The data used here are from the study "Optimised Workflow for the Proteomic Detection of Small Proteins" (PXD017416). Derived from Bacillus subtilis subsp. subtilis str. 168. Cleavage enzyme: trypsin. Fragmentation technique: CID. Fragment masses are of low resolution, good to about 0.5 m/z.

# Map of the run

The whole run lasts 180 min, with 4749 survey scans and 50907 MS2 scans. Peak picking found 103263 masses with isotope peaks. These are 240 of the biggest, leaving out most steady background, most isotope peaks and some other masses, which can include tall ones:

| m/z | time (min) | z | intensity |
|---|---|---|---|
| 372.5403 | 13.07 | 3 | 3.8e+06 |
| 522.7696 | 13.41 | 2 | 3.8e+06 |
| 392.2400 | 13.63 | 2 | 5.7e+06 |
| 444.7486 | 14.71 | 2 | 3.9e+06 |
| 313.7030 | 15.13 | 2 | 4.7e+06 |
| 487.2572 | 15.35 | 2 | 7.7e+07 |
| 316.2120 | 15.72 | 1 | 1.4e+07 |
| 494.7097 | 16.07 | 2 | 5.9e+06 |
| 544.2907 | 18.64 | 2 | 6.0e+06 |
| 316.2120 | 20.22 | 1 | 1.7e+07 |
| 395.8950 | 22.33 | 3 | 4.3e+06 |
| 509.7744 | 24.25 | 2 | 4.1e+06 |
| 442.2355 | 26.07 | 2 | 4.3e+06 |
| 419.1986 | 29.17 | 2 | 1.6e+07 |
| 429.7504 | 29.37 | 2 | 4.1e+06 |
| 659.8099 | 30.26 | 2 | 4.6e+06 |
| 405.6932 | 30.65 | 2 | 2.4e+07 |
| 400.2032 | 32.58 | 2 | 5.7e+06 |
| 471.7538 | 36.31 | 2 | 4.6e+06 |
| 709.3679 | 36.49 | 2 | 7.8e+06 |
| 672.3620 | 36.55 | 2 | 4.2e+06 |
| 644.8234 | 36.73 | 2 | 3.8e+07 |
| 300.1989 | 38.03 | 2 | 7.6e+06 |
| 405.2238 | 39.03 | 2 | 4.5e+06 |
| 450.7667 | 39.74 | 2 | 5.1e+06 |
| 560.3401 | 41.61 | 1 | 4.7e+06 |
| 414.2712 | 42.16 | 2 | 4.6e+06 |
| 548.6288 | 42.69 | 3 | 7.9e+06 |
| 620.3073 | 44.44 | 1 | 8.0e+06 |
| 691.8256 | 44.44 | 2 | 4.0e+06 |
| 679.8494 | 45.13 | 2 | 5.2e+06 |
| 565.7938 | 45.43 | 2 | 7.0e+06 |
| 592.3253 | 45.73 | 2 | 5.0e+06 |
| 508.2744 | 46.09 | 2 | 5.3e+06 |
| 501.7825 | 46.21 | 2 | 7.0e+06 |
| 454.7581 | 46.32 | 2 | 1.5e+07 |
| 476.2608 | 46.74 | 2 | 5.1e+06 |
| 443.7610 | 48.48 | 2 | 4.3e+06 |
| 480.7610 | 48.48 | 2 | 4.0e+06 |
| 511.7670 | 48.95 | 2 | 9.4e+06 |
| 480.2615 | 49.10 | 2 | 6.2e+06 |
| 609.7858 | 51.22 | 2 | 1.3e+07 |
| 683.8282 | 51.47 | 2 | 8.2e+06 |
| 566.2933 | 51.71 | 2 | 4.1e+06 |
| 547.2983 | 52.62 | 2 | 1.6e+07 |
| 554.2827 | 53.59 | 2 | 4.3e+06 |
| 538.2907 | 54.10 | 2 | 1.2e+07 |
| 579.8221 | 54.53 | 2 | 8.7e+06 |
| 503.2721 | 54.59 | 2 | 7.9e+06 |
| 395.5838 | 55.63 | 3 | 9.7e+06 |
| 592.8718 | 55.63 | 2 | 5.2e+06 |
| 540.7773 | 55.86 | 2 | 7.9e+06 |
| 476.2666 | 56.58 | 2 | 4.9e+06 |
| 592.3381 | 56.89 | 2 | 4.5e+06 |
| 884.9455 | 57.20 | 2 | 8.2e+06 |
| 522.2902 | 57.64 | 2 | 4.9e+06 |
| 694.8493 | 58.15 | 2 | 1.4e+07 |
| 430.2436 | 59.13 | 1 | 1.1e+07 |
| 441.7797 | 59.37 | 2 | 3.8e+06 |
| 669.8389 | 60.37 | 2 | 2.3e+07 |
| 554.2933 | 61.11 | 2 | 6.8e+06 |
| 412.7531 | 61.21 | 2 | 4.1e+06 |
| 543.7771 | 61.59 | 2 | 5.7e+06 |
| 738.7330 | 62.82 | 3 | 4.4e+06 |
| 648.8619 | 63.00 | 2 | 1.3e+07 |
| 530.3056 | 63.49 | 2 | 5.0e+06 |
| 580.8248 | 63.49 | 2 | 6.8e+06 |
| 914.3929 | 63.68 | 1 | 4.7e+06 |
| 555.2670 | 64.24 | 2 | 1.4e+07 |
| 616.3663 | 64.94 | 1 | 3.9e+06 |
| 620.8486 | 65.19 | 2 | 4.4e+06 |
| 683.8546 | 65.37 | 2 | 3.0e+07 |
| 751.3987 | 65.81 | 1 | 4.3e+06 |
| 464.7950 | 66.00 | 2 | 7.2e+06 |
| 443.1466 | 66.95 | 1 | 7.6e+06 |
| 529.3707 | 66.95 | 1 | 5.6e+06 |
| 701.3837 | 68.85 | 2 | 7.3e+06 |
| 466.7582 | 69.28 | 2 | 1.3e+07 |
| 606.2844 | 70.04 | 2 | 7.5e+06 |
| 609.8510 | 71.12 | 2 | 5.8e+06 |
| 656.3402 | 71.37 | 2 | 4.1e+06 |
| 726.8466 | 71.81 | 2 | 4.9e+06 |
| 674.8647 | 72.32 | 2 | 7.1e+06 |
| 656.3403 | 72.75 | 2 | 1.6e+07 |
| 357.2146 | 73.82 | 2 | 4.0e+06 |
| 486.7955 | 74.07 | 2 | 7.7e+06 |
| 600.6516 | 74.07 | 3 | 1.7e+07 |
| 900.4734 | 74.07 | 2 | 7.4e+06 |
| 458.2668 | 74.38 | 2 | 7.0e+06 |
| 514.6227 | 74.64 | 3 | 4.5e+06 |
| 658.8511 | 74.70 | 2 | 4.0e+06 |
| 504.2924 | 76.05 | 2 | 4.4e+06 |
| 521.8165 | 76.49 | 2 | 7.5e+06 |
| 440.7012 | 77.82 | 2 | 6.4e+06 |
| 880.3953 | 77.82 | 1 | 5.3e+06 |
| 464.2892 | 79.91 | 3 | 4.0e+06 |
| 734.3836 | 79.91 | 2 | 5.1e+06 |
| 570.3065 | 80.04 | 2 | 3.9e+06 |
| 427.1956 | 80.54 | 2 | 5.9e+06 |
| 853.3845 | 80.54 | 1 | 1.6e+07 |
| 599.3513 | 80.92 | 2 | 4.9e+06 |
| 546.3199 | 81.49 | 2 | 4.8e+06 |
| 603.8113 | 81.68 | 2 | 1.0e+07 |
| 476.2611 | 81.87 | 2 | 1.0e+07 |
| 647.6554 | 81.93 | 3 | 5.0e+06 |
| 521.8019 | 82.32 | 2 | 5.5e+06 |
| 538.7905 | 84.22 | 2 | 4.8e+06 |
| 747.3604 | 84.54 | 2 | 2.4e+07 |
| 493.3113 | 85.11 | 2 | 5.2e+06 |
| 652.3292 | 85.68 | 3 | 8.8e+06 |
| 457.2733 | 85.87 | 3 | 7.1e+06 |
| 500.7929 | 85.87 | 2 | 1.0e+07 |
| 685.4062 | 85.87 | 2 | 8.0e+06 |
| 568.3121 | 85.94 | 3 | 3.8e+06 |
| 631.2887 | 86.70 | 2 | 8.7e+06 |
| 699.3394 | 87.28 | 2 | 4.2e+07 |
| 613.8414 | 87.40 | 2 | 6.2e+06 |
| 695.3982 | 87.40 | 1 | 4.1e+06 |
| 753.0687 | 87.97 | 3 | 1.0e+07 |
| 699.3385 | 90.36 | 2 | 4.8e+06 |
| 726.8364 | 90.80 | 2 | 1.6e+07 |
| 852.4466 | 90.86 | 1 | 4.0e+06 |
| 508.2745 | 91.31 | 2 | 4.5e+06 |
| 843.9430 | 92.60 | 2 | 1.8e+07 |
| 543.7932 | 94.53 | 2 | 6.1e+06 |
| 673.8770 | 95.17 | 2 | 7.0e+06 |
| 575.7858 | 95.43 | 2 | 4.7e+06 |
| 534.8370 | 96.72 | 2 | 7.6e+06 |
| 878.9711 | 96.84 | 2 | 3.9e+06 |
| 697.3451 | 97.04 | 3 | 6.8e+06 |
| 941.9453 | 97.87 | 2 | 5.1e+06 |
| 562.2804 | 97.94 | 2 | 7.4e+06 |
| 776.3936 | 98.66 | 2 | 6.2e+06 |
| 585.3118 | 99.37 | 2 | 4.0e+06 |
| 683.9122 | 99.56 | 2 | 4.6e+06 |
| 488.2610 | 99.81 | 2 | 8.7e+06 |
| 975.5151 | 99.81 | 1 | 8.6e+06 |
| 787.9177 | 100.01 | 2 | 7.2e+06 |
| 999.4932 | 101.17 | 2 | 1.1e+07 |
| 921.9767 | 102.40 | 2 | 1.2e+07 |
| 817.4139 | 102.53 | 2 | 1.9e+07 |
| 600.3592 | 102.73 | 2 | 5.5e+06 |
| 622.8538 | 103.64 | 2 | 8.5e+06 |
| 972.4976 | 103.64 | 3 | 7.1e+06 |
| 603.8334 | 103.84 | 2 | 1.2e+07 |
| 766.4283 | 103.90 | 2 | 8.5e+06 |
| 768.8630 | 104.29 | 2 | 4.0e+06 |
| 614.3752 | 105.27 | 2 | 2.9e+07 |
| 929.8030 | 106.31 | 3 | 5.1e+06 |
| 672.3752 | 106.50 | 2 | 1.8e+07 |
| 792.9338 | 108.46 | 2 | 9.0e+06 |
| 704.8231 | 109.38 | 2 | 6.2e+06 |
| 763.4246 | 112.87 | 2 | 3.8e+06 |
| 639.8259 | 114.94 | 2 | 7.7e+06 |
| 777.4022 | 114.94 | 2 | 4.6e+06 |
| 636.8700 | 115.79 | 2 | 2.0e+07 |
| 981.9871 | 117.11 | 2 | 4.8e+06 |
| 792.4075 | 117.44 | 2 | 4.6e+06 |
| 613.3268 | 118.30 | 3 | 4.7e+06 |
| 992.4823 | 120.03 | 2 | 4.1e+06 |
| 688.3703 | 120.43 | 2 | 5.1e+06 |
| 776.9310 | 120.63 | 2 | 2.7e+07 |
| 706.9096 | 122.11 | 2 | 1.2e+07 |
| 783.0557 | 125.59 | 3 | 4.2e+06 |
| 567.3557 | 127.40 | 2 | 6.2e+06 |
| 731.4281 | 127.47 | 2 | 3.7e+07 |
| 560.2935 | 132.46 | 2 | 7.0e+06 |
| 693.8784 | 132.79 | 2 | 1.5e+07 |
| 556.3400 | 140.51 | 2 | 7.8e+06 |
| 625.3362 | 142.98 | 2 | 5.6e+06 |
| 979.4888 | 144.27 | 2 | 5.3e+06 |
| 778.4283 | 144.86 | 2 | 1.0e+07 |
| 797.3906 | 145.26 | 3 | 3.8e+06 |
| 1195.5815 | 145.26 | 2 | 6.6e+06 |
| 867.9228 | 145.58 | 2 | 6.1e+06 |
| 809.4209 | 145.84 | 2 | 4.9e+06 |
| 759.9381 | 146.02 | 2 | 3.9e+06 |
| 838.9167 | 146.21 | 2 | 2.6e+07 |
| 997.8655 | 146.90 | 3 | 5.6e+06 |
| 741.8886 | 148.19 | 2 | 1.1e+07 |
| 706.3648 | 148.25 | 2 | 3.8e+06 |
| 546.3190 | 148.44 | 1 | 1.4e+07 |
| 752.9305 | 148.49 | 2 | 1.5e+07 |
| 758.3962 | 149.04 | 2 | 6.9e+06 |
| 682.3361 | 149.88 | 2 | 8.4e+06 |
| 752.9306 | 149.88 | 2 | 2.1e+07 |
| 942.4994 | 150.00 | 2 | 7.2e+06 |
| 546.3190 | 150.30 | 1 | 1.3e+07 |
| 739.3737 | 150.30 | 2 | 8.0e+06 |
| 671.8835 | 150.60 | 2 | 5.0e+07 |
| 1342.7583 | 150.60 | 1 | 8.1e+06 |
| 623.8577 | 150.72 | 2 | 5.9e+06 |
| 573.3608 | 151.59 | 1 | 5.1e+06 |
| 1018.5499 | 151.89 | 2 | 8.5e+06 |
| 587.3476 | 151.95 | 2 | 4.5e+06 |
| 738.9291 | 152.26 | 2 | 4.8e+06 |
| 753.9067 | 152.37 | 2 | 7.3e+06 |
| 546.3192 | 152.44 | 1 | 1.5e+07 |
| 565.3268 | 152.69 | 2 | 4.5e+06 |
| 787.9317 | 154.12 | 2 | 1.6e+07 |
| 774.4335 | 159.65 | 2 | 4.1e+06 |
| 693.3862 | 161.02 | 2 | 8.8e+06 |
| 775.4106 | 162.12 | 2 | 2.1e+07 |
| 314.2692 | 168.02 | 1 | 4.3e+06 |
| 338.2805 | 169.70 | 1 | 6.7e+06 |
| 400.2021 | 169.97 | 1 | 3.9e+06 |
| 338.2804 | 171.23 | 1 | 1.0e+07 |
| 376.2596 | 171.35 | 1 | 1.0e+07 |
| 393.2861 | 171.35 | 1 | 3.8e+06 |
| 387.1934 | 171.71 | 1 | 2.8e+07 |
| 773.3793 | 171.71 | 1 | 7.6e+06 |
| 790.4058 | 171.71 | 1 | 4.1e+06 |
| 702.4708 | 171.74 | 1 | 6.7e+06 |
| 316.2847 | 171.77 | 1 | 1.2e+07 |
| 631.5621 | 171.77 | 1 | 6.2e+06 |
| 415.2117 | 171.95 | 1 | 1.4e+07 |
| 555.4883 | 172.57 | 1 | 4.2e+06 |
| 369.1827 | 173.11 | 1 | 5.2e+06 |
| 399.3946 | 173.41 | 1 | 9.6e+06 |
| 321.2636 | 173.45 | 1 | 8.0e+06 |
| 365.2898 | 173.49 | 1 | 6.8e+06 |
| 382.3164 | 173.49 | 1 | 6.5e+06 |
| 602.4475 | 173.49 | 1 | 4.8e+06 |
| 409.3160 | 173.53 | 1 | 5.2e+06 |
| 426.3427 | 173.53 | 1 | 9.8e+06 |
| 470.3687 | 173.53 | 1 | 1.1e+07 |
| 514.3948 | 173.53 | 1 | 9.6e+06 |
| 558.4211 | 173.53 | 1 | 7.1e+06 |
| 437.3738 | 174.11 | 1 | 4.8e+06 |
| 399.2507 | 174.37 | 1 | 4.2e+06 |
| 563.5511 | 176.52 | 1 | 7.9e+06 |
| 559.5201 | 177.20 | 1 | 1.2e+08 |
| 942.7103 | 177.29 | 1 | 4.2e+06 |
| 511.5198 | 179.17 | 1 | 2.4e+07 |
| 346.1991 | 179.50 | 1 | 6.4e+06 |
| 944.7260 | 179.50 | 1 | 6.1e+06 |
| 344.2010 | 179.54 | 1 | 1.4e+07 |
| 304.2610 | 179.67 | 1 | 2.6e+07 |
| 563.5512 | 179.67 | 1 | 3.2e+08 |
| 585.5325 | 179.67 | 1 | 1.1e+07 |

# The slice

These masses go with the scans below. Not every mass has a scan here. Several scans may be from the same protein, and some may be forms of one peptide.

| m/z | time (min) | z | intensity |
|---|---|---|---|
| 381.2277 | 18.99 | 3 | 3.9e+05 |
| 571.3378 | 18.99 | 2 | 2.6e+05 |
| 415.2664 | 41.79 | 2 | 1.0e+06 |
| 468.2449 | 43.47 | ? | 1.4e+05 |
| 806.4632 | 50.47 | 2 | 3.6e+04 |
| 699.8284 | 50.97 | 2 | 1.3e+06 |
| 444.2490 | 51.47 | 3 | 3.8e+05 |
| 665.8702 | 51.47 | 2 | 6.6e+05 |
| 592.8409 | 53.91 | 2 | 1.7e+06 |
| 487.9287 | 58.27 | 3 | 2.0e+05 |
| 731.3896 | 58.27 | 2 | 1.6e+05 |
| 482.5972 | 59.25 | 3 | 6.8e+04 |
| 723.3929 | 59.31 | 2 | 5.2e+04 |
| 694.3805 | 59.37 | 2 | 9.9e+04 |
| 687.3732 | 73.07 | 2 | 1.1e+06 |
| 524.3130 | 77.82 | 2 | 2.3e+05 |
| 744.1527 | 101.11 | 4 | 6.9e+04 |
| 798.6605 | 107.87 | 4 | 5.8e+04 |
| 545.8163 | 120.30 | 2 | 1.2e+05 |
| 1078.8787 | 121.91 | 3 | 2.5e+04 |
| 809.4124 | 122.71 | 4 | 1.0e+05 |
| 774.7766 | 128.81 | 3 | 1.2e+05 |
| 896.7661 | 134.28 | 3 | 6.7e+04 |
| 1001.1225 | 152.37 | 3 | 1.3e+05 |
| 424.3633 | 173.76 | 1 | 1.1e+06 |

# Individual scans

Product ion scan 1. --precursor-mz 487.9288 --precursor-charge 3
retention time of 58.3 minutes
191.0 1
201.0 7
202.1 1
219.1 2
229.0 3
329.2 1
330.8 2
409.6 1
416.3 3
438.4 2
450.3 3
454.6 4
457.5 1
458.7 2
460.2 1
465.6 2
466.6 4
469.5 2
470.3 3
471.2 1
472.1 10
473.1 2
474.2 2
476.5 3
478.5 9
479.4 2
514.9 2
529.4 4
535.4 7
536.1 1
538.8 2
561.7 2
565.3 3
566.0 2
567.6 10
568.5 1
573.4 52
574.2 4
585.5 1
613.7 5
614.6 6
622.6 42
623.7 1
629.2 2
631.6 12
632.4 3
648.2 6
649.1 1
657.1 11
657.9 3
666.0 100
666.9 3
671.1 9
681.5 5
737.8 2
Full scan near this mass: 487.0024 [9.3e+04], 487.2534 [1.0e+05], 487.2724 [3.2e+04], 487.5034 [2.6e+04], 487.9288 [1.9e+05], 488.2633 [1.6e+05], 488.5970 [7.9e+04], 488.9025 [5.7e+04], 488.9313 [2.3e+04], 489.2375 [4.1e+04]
Fragment ions:
450.3	y7++
514.9	y8++
565.3	y9++
622.6	y10++
666.0	y11++
657.1	y11-H2O++
201.0	b2-H2O
Suggested sequence: MSNTELELLRQK 0.99

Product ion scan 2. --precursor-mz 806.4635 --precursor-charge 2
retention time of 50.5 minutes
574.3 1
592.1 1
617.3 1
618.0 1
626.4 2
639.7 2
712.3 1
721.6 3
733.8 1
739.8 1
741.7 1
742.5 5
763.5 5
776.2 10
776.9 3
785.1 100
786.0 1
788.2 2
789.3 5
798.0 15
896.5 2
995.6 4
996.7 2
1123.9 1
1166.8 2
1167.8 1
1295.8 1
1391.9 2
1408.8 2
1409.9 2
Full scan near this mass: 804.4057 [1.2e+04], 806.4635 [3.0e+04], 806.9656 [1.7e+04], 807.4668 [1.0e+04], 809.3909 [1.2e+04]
Fragment ions:
896.5	b8
995.6	b9
1408.8	b12
996.7	b9 isotope
Suggested sequence: LINERGNVVK[Carbamyl]EIGK 0.40

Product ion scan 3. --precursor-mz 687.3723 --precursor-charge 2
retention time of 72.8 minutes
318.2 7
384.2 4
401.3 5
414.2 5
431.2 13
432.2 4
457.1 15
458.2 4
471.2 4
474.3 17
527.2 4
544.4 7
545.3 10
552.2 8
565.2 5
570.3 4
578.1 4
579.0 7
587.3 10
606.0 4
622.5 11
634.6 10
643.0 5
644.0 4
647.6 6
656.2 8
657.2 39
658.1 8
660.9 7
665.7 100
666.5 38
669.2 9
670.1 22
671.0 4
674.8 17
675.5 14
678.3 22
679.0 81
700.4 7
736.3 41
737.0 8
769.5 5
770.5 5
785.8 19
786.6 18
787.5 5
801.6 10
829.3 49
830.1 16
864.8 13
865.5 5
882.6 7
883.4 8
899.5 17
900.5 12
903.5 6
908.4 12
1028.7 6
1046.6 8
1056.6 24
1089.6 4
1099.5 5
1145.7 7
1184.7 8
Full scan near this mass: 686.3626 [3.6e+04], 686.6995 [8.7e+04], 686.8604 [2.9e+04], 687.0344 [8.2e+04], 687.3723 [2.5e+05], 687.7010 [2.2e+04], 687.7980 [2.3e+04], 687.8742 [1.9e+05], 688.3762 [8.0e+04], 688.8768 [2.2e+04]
Fragment ions:
431.2	y3
544.4	y4
657.2	y5
899.5	y7
1028.7	y8
622.5	y10++
1099.5	b9
414.2	y3-NH3
769.5	y6-NH3
882.6	y7-NH3
457.1	b4-H2O
570.3	b5-H2O
700.4	b6-NH3
318.2	a3
678.3	prec-H2O++
432.2	y3 isotope
658.1	y5 isotope
900.5	y7 isotope
Suggested sequence: [Carbamyl]-SNTELELLRQK 0.55; alternatively SNTELELLRQK[Carbamyl] 0.15
The peaks do not settle the modification site.

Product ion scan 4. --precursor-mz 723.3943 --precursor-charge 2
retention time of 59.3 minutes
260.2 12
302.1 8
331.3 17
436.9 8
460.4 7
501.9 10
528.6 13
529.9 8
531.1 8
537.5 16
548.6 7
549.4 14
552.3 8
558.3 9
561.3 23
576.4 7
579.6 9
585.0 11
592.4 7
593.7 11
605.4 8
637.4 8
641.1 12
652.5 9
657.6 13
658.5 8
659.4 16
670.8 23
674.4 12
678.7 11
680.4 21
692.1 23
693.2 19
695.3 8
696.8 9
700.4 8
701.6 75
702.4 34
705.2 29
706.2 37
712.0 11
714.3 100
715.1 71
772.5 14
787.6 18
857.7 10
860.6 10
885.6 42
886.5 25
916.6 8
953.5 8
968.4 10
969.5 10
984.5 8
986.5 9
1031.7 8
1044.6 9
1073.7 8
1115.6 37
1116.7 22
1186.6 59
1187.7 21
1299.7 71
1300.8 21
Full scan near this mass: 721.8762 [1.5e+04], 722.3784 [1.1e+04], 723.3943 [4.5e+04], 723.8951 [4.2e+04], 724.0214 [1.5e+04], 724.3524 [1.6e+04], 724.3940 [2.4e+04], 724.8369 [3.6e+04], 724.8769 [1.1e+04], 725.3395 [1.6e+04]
Fragment ions:
260.2	y2
331.3	y3
460.4	y4
561.3	y5
674.4	y6
787.6	y7
916.6	y8
1044.6	y9
659.4	b5
772.5	b6
885.6	b7
986.5	b8
1115.6	b9
1186.6	b10
1299.7	b11
714.3	prec-H2O++
886.5	b7 isotope
1116.7	b9 isotope
1187.7	b10 isotope
1300.8	b11 isotope
Suggested sequence: MNRQELITEALK 0.99

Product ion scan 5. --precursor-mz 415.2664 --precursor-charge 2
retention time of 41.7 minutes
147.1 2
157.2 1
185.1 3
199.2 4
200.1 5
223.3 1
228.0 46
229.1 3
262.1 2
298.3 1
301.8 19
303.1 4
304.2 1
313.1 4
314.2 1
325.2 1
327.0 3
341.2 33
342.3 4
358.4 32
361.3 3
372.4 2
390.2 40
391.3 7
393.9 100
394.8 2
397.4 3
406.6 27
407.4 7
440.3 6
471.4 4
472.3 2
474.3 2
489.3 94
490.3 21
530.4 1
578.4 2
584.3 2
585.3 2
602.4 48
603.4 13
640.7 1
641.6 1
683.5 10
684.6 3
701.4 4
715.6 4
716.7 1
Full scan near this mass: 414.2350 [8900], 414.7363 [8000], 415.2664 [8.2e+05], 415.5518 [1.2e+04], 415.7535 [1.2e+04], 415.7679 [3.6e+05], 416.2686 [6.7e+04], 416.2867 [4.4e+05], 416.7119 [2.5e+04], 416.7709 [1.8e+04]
Fragment ions:
147.1	y1
303.1	y2
390.2	y3
489.3	y4
602.4	y5
301.8	y5++
715.6	y6
358.4	y6++
228.0	b2
341.2	b3
440.3	b4
683.5	b6
471.4	y4-H2O
585.3	y5-NH3
200.1	a2
406.6	prec-H2O++
391.3	y3 isotope
490.3	y4 isotope
603.4	y5 isotope
684.6	b6 isotope
716.7	y6 isotope
Suggested sequence: [Carbamyl]-ALLVSRK 0.85

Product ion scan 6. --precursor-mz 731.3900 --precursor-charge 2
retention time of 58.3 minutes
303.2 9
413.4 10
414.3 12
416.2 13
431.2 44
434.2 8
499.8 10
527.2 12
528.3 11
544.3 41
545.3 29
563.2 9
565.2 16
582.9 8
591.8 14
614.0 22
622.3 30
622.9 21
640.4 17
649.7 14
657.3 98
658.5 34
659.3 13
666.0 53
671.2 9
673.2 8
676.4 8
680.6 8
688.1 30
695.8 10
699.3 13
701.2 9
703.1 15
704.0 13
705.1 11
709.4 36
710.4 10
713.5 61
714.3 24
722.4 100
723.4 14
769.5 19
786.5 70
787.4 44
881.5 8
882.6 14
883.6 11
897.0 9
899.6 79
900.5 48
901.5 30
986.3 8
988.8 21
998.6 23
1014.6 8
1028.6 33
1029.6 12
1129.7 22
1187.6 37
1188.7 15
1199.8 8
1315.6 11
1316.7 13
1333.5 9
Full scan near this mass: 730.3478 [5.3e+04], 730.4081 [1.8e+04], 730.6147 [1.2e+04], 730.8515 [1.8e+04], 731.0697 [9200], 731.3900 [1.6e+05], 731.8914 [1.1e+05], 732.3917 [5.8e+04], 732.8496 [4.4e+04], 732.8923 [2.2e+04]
Fragment ions:
431.2	y3
544.3	y4
657.3	y5
786.5	y6
899.6	y7
1028.6	y8
1129.7	y9
622.3	y10++
666.0	y11++
434.2	b4
563.2	b5
676.4	b6
1187.6	b10
1315.6	b11
414.3	y3-NH3
640.4	y5-NH3
769.5	y6-NH3
882.6	y7-NH3
416.2	b4-H2O
1014.6	b9-NH3
722.4	prec-H2O++
658.5	y5 isotope
787.4	y6 isotope
900.5	y7 isotope
1029.6	y8 isotope
1188.7	b10 isotope
Suggested sequence: MSNTELELLRQK 0.99

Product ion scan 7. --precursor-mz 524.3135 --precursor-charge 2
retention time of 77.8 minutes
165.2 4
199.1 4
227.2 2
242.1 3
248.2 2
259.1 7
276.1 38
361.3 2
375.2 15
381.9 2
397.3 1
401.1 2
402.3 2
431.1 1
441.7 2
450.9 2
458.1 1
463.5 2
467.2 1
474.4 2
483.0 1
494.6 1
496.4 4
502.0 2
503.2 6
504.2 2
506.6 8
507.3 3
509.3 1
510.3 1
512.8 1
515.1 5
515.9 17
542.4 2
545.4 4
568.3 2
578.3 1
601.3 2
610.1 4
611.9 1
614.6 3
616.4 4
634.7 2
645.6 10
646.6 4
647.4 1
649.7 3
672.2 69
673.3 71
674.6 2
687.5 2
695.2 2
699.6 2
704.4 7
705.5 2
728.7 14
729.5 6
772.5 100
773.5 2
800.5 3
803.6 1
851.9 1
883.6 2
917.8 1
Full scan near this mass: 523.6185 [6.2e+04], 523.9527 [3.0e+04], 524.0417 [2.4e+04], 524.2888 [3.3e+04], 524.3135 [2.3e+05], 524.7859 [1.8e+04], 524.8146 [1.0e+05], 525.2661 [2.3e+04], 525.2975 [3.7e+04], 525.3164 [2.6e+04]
Fragment ions:
545.4	y5
616.4	y6
673.3	y7
772.5	y8
276.1	b2
375.2	b3
503.2	b5
687.5	b7
800.5	b8
259.1	b2-NH3
504.2	b5 isotope
773.5	y8 isotope
Suggested sequence: FQVGAALLTK 0.99

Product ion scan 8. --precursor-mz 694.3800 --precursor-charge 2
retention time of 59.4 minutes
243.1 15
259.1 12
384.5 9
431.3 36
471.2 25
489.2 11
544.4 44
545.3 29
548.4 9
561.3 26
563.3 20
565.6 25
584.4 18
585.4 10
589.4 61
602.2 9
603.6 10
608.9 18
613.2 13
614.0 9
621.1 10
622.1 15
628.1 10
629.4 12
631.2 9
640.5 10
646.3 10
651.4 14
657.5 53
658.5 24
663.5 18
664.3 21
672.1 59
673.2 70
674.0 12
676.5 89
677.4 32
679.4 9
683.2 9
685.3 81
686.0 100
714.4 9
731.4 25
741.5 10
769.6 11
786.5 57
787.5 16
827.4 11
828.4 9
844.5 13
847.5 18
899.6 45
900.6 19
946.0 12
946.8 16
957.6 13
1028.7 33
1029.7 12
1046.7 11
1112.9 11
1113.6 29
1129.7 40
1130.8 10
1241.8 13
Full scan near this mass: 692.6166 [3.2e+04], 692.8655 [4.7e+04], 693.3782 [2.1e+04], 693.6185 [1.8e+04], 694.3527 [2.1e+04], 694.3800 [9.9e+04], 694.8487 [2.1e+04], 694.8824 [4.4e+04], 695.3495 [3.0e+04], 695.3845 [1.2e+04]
Relative to scan 6, the neutral mass is about 74.02 Da lighter. The peaks in common include that scan's y3, y4, y5, y6, y7, y8 and y9. Moved by the same mass: scan 6's b5 to 489.2 (b4 here), b6 to 602.2 (b5 here), b10 to 1113.6 (b9 here), b11 to 1241.8 (b10 here).
Fragment ions:
431.3	y3
544.4	y4
657.5	y5
786.5	y6
899.6	y7
1028.7	y8
1129.7	y9
565.6	y9++
259.1	b2
489.2	b4
602.2	b5
731.4	b6
844.5	b7
957.6	b8
1113.6	b9
1241.8	b10
471.2	b4-H2O
584.4	b5-H2O
827.4	b7-NH3
685.3	prec-H2O++
658.5	y5 isotope
787.5	y6 isotope
900.6	y7 isotope
1029.7	y8 isotope
1130.8	y9 isotope
Suggested sequence: [Carbamidomethyl]-SNTELELLRQK 0.60

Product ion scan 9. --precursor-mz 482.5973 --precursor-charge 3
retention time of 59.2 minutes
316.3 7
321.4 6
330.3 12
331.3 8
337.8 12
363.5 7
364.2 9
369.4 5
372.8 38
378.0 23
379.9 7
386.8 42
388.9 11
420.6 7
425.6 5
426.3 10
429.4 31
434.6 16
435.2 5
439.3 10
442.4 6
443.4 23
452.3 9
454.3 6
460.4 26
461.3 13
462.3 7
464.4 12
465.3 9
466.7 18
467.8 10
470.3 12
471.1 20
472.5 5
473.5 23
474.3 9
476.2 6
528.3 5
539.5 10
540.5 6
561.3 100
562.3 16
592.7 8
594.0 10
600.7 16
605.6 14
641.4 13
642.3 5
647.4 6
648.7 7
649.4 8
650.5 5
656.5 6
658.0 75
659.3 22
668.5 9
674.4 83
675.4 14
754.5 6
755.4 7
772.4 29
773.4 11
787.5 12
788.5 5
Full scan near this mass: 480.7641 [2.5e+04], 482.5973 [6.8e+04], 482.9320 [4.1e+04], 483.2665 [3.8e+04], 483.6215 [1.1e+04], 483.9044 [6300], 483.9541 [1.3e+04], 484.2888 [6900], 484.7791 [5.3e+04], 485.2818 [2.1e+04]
The same neutral mass as scan 4, at another charge and at about the same time. Shared peaks include scan 4's b5, b6, y3, y4, y5, y6 and y7.
Fragment ions:
331.3	y3
460.4	y4
561.3	y5
674.4	y6
337.8	y6++
787.5	y7
658.0	y11++
659.3	b5
330.3	b5++
772.4	b6
386.8	b6++
594.0	b10++
641.4	b11-H2O++ or b5-H2O
562.3	y5 isotope
675.4	y6 isotope
773.4	b6 isotope
788.5	y7 isotope
Suggested sequence: MNRQELITEALK 0.99

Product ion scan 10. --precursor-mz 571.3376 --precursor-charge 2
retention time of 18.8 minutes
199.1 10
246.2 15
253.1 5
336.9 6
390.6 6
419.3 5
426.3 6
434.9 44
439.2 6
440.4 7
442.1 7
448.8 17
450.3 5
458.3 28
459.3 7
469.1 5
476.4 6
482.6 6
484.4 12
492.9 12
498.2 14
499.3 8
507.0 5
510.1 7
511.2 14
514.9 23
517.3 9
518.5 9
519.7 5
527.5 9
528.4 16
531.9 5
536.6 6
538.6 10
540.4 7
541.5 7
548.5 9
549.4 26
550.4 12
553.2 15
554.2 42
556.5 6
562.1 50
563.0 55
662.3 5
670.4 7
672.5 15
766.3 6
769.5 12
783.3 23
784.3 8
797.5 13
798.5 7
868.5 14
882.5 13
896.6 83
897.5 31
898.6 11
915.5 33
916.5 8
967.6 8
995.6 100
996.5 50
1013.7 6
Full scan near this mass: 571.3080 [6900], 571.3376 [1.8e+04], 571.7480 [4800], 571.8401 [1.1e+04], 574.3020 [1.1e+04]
Fragment ions:
246.2	y2
459.3	y4
672.5	y6
336.9	y6++
915.5	y8
458.3	y8++
514.9	y9++
797.5	b7
896.6	b8
448.8	b8++
995.6	b9
199.1	a2
769.5	a7
868.5	a8
967.6	a9
562.1	prec-H2O++
798.5	b7 isotope
897.5	b8 isotope
916.5	y8 isotope
996.5	b9 isotope
Suggested sequence: LINERGNVVK 0.99

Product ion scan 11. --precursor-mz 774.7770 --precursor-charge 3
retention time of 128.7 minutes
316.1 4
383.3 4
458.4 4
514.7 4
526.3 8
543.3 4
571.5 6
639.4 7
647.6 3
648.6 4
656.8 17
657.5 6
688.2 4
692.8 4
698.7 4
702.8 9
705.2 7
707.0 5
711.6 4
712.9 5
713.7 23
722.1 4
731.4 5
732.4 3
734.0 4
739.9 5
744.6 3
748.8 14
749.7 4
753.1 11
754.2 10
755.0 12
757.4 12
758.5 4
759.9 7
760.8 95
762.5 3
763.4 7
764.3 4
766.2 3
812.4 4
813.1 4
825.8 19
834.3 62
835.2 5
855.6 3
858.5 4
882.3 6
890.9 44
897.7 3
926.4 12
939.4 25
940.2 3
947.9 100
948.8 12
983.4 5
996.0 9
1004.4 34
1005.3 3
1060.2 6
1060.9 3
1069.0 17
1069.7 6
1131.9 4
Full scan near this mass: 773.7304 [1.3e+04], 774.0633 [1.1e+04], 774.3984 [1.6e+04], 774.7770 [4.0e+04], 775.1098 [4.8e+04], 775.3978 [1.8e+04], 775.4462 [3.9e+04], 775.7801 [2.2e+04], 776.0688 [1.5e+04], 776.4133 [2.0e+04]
Fragment ions:
571.5	y10++
656.8	y11++
713.7	y12++
834.3	y14++
890.9	y15++
947.9	y16++
1004.4	y17++
1069.0	y18++
316.1	b3
543.3	b5
825.8	b14++ or y14-NH3++
Suggested sequence: ADELNLQILK[Carbamyl]LINERGNVVK 0.85

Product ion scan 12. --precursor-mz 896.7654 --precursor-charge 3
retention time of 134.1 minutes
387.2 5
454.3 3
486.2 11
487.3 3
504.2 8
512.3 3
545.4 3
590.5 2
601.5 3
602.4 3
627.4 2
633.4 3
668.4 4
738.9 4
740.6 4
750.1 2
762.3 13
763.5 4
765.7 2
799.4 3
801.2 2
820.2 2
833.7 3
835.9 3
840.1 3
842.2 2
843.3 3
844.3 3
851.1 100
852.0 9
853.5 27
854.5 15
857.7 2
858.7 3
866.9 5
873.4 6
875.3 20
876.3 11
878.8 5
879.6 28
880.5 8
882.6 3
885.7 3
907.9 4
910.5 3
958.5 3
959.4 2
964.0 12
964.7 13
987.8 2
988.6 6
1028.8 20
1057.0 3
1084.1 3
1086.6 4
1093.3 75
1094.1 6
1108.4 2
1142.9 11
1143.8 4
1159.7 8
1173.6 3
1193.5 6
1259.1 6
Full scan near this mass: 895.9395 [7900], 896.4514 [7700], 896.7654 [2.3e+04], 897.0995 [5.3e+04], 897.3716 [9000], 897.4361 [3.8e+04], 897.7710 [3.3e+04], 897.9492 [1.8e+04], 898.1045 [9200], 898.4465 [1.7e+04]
Fragment ions:
545.4	y4
910.5	y7
851.1	y15++
964.0	y17++
1028.8	y18++
1093.3	y19++
1142.9	y20++
504.2	b4
633.4	b5
762.3	b6
875.3	b7
988.6	b8
853.5	b22+++
387.2	b3-H2O
486.2	b4-H2O
487.3	b4-H2O isotope
876.3	b7 isotope
Suggested sequence: [Carbamyl]-EMTVEELLPGAFSSEDLHDERKL 0.40

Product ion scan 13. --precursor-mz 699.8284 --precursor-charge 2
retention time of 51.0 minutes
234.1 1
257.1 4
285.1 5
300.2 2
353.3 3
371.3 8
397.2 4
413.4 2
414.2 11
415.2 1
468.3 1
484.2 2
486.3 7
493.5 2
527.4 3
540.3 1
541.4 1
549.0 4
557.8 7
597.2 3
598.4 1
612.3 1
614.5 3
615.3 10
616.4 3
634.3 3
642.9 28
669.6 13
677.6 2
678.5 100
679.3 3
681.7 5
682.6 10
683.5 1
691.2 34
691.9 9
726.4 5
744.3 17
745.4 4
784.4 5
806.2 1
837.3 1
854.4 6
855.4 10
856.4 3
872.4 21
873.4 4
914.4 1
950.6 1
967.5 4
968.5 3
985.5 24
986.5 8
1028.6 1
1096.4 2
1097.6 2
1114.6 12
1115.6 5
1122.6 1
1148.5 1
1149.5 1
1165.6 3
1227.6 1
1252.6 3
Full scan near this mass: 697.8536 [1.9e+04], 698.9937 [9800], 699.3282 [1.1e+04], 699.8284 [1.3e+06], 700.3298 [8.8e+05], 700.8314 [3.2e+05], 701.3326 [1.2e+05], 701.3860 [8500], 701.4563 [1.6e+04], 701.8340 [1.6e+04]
Fragment ions:
234.1	y2
371.3	y3
486.3	y4
615.3	y5
744.3	y6
872.4	y7
985.5	y8
1114.6	y9
557.8	y9++
614.5	y10++
642.9	y11++
285.1	b3
414.2	b4
527.4	b5
784.4	b7
1165.6	b10
1252.6	b11
353.3	y3-H2O
597.2	y5-H2O
726.4	y6-H2O
854.4	y7-H2O
855.4	y7-NH3
967.5	y8-H2O
1097.6	y9-NH3
257.1	a3
691.2	prec-H2O++
415.2	b4 isotope
598.4	y5-H2O isotope
616.4	y5 isotope
745.4	y6 isotope
856.4	y7-NH3 isotope
873.4	y7 isotope
986.5	y8 isotope
1115.6	y9 isotope
Suggested sequence: [Carbamyl]-AGLELQEEDHSK 0.90

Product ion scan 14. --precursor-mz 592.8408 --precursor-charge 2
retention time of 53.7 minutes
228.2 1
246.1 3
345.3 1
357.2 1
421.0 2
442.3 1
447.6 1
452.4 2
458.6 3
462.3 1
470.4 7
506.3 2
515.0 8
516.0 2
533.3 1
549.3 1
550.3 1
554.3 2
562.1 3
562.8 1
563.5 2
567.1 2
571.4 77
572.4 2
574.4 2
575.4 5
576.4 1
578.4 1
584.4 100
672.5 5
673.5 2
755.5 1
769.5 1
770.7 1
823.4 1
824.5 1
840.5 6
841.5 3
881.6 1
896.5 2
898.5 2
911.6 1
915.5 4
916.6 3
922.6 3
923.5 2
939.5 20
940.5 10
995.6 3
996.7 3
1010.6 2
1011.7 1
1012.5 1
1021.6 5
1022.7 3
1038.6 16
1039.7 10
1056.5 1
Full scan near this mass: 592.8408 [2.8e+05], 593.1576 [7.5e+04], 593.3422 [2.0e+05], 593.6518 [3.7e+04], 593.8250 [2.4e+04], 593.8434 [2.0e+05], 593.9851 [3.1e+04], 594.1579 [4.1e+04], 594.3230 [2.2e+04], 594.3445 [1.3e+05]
Compared with scan 10, the neutral mass is about 43.01 Da heavier. Shared peaks include scan 10's y2, y6, y8, y8++ and y9++. Shifted by that mass, divided by the ion's charge: scan 10's b7 to 840.5, b8 to 939.5, b8++ to 470.4, b9 to 1038.6.
Fragment ions:
246.1	y2
672.5	y6
915.5	y8
458.6	y8++
515.0	y9++
840.5	b7
939.5	b8
470.4	b8++
1038.6	b9
922.6	b8-NH3
1021.6	b9-NH3
673.5	y6 isotope
841.5	b7 isotope
916.6	y8 isotope
940.5	b8 isotope
1022.7	b9-NH3 isotope
1039.7	b9 isotope
Suggested sequence: [Carbamyl]-LINERGNVVK 0.90

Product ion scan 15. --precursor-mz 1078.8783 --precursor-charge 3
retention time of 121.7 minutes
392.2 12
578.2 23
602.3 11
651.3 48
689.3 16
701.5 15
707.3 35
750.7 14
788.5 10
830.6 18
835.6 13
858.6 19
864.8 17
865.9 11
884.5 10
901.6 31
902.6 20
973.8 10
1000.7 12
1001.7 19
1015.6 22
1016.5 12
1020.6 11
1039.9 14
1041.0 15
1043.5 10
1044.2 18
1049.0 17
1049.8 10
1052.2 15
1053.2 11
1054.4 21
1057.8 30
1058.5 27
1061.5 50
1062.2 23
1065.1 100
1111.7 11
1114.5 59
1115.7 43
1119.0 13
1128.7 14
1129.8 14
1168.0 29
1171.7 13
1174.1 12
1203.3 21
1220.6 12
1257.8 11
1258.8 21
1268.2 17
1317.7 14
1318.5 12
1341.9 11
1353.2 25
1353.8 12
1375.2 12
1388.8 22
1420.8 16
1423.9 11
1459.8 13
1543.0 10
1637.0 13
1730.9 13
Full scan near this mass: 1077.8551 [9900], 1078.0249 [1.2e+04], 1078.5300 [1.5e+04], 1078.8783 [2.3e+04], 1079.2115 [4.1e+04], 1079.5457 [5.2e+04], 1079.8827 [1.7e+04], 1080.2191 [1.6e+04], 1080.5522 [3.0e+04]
Fragment ions:
602.3	y6
701.5	y7
830.6	y8
901.6	y9
1000.7	y10
1128.7	y11
1257.8	y12
1420.8	y13
1637.0	y15
1061.5	y20++
1015.6	b9
1114.5	b10
1171.7	b11
750.7	b14++
864.8	b16++
1054.4	b19++
1168.0	b21++
1203.3	b22++
1353.2	b25++
1423.9	b27++
1111.7	y11-NH3
1052.2	y20-H2O++
1258.8	b23-H2O++
884.5	b8-H2O or y9-NH3
1016.5	b9 isotope
1115.7	b10 isotope
Suggested sequence: IGDGQQRFIVGPC[Carbamidomethyl]AVESYEQVAEVAAAAK[Carbamyl]K 0.90

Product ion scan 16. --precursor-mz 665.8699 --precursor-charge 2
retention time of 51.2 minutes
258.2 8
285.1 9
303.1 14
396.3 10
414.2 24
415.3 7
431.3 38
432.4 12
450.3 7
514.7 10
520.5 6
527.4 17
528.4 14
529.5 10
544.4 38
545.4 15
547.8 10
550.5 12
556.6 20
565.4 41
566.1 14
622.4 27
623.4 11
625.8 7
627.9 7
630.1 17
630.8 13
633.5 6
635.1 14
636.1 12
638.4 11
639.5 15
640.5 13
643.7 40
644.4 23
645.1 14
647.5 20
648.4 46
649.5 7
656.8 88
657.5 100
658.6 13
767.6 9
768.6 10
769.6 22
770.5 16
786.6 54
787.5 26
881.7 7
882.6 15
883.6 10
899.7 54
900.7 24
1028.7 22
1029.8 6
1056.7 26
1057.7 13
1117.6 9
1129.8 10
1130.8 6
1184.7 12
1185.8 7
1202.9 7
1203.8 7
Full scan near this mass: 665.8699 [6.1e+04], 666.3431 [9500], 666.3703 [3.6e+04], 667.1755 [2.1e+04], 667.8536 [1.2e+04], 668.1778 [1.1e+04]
Compared with scan 1, this peptide measures about 131.04 Da lighter. The peaks in common include that scan's y7++, y9++ and y10++.
Fragment ions:
431.3	y3
544.4	y4
657.5	y5
786.6	y6
899.7	y7
450.3	y7++
1028.7	y8
1129.8	y9
565.4	y9++
622.4	y10++
1056.7	b9
1184.7	b10
258.2	y2-NH3
768.6	y6-H2O
881.7	y7-H2O
285.1	b3-H2O
414.2	b4-H2O
527.4	y4-NH3 or b5-H2O
882.6	y7-NH3 or b8-H2O
656.8	prec-H2O++
658.6	y5 isotope
900.7	y7 isotope
1029.8	y8 isotope
1057.7	b9 isotope
1130.8	y9 isotope
1185.8	b10 isotope
Suggested sequence: SNTELELLRQK 0.99

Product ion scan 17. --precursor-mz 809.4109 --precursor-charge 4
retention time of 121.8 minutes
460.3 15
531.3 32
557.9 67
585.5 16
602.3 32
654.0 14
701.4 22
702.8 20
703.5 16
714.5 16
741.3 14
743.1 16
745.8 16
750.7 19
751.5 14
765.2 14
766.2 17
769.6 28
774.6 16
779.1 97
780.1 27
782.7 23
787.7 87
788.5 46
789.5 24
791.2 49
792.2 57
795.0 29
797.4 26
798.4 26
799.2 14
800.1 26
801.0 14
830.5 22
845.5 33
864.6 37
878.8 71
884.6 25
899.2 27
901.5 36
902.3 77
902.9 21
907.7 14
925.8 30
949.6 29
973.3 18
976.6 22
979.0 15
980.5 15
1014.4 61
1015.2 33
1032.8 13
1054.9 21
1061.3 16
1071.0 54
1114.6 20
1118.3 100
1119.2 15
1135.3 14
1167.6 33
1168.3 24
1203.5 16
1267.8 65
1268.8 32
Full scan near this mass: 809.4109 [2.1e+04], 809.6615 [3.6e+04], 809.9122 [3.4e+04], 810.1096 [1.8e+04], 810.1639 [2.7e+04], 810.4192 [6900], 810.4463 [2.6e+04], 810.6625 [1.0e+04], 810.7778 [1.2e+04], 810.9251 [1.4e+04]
Same neutral mass as scan 15, at another charge and at about the same time. The peaks in common include that scan's b10, b16++, b22++, y6, y7, y8, y9 and y20++.
Fragment ions:
460.3	y4
531.3	y5
602.3	y6
701.4	y7
830.5	y8
901.5	y9
1032.8	y19++
1061.3	y20++
902.3	b8
1114.6	b10
557.9	b10++
800.1	b15++
864.6	b16++
1118.3	b20++
1203.5	b22++
1267.8	b23++
980.5	b18-H2O++
1167.6	b21++ or y22++
Suggested sequence: IGDGQQRFIVGPC[Carbamidomethyl]AVESYEQVAEVAAAAK[Carbamyl]K 0.90

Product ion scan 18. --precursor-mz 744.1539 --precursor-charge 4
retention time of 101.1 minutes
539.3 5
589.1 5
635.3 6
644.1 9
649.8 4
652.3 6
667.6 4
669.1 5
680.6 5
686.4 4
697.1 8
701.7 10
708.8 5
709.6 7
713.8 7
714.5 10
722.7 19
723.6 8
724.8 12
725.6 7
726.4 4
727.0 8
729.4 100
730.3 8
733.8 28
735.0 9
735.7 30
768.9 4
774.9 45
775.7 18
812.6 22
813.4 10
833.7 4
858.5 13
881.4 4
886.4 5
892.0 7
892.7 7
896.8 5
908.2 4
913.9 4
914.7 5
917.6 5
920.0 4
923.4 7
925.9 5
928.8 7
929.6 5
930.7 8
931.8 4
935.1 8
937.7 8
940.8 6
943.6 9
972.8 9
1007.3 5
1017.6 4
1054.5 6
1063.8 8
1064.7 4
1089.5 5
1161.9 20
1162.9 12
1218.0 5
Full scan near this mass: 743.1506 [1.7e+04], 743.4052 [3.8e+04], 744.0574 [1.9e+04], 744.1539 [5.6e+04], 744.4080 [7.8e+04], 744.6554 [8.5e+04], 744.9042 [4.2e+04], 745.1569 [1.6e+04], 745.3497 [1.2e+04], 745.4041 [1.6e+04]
Fragment ions:
714.5	y13++
1161.9	y21++
774.9	y21+++
812.6	y22+++
858.5	y23+++
539.3	b4
652.3	b5
Suggested sequence: [Carbamyl]-QETHLPVFVDVTHSTGRRDLLLPTAK 0.70

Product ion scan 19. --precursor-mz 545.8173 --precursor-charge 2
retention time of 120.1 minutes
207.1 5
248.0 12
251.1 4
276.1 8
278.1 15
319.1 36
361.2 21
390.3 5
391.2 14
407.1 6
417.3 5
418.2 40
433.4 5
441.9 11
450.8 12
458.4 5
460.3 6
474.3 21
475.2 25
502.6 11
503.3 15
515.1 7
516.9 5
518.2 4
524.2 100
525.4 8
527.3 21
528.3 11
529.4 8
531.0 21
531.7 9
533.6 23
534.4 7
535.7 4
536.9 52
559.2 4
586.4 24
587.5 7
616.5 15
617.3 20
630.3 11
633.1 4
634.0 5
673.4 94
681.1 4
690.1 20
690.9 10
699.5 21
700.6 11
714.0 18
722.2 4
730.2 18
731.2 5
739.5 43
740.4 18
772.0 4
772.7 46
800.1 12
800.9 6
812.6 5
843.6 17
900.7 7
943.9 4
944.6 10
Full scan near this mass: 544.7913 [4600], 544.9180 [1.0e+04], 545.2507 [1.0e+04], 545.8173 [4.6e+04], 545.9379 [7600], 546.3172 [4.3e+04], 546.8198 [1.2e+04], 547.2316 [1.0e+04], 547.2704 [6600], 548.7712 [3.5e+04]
Relative to scan 7, this peptide measures about 43.01 Da heavier. Shared peaks include scan 7's y6, y7 and y8. Moved by the same mass: that scan's b2 to 319.1, b3 to 418.2, b8 to 843.6.
Fragment ions:
248.0	y2
361.2	y3
474.3	y4
616.5	y6
673.4	y7
772.7	y8
900.7	y9
450.8	y9++
319.1	b2
418.2	b3
475.2	b4
617.3	b6
843.6	b8
944.6	b9
390.3	a3
536.9	prec-H2O++
Suggested sequence: [Carbamyl]-FQVGAALLTK 0.90

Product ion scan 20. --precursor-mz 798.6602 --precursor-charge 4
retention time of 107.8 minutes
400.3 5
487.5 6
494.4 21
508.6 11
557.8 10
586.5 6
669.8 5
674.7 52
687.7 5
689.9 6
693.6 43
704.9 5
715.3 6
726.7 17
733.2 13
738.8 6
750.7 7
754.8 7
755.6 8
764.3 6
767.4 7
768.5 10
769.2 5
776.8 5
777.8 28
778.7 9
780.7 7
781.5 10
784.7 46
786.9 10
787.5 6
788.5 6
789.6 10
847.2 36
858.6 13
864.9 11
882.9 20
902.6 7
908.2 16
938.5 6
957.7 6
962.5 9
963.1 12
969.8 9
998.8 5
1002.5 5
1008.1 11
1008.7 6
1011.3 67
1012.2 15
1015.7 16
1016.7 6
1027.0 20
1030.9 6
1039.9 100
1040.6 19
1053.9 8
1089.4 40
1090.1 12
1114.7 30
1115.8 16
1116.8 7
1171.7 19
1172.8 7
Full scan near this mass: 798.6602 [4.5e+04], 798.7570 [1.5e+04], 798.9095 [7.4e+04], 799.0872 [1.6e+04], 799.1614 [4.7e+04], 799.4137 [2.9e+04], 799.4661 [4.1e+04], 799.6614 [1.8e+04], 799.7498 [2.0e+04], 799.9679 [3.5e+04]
Relative to scan 15, the neutral mass is about 43.00 Da lighter. Recurring here: that scan's b9, b10, b11, b14++ and b16++. Moved by the same mass, divided by the ion's charge: scan 15's y8 to 787.5, y9 to 858.6, y10 to 957.7, y20++ to 1039.9.
Fragment ions:
787.5	y8
858.6	y9
957.7	y10
733.2	y14++
847.2	y16++
882.9	y17++
962.5	y18++
1011.3	y19++
674.7	y19+++
1039.9	y20++
693.6	y20+++
1089.4	y21++
726.7	y21+++
969.8	y27+++
1008.1	y28+++
1027.0	y29+++
755.6	b7
902.6	b8
1015.7	b9
508.6	b9++
1114.7	b10
557.8	b10++
1171.7	b11
586.5	b11++
750.7	b14++
864.9	b16++
400.3	y4-NH3
908.2	b17++ or y25+++
1016.7	b9 isotope
1115.8	b10 isotope
1172.8	b11 isotope
Suggested sequence: IGDGQQRFIVGPC[Carbamidomethyl]AVESYEQVAEVAAAAKK 0.99

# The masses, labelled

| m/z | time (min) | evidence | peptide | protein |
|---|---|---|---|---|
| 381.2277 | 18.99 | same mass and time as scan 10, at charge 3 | LINERGNVVK | aroA |
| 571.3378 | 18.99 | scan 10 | LINERGNVVK | aroA |
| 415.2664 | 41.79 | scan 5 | [Carbamyl]-ALLVSRK | aroA |
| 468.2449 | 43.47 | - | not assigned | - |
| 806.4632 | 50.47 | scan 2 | LINERGNVVK[Carbamyl]EIGK (only a guess) | aroA, if the peptide is right |
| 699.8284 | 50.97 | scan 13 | [Carbamyl]-AGLELQEEDHSK | aroA |
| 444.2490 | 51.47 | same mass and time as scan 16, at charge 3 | SNTELELLRQK | aroA |
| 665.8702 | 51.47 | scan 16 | SNTELELLRQK | aroA |
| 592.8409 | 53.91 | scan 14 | [Carbamyl]-LINERGNVVK | aroA |
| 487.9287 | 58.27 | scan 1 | MSNTELELLRQK | aroA |
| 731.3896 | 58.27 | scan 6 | MSNTELELLRQK | aroA |
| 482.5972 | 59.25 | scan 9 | MNRQELITEALK | cdd |
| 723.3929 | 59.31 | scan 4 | MNRQELITEALK | cdd |
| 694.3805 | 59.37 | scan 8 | [Carbamidomethyl]-SNTELELLRQK (uncertain) | aroA, if the peptide is right |
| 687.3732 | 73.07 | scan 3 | [Carbamyl]-SNTELELLRQK (uncertain) | aroA, if the peptide is right |
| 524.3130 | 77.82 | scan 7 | FQVGAALLTK | cdd |
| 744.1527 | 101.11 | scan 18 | [Carbamyl]-QETHLPVFVDVTHSTGRRDLLLPTAK (uncertain) | aroA, if the peptide is right |
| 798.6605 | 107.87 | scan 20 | IGDGQQRFIVGPC[Carbamidomethyl]AVESYEQVAEVAAAAKK | aroA |
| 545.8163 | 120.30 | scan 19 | [Carbamyl]-FQVGAALLTK | cdd |
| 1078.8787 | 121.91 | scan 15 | IGDGQQRFIVGPC[Carbamidomethyl]AVESYEQVAEVAAAAK[Carbamyl]K | aroA |
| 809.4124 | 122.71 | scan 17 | IGDGQQRFIVGPC[Carbamidomethyl]AVESYEQVAEVAAAAK[Carbamyl]K | aroA |
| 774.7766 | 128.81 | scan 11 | ADELNLQILK[Carbamyl]LINERGNVVK | aroA |
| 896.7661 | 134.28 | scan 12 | [Carbamyl]-EMTVEELLPGAFSSEDLHDERKL (only a guess) | cdd, if the peptide is right |
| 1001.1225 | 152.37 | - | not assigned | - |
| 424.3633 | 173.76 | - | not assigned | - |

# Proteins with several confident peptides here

- Scans 1, 5, 6, 10, 11, 13, 14, 15, 16, 17 and 20: 7 peptides of Protein AroA(G) (aroA, P39912). These scans cover residues 1-32, 81-99 and 114-143 of its 358 residues. Scans 2, 3, 8 and 18 may belong here too.
- Scans 4, 7, 9 and 19: 2 peptides of Cytidine deaminase (cdd, P19079). These scans cover residues 1-12 and 24-33 of its 136 residues. Scan 12 may belong here too.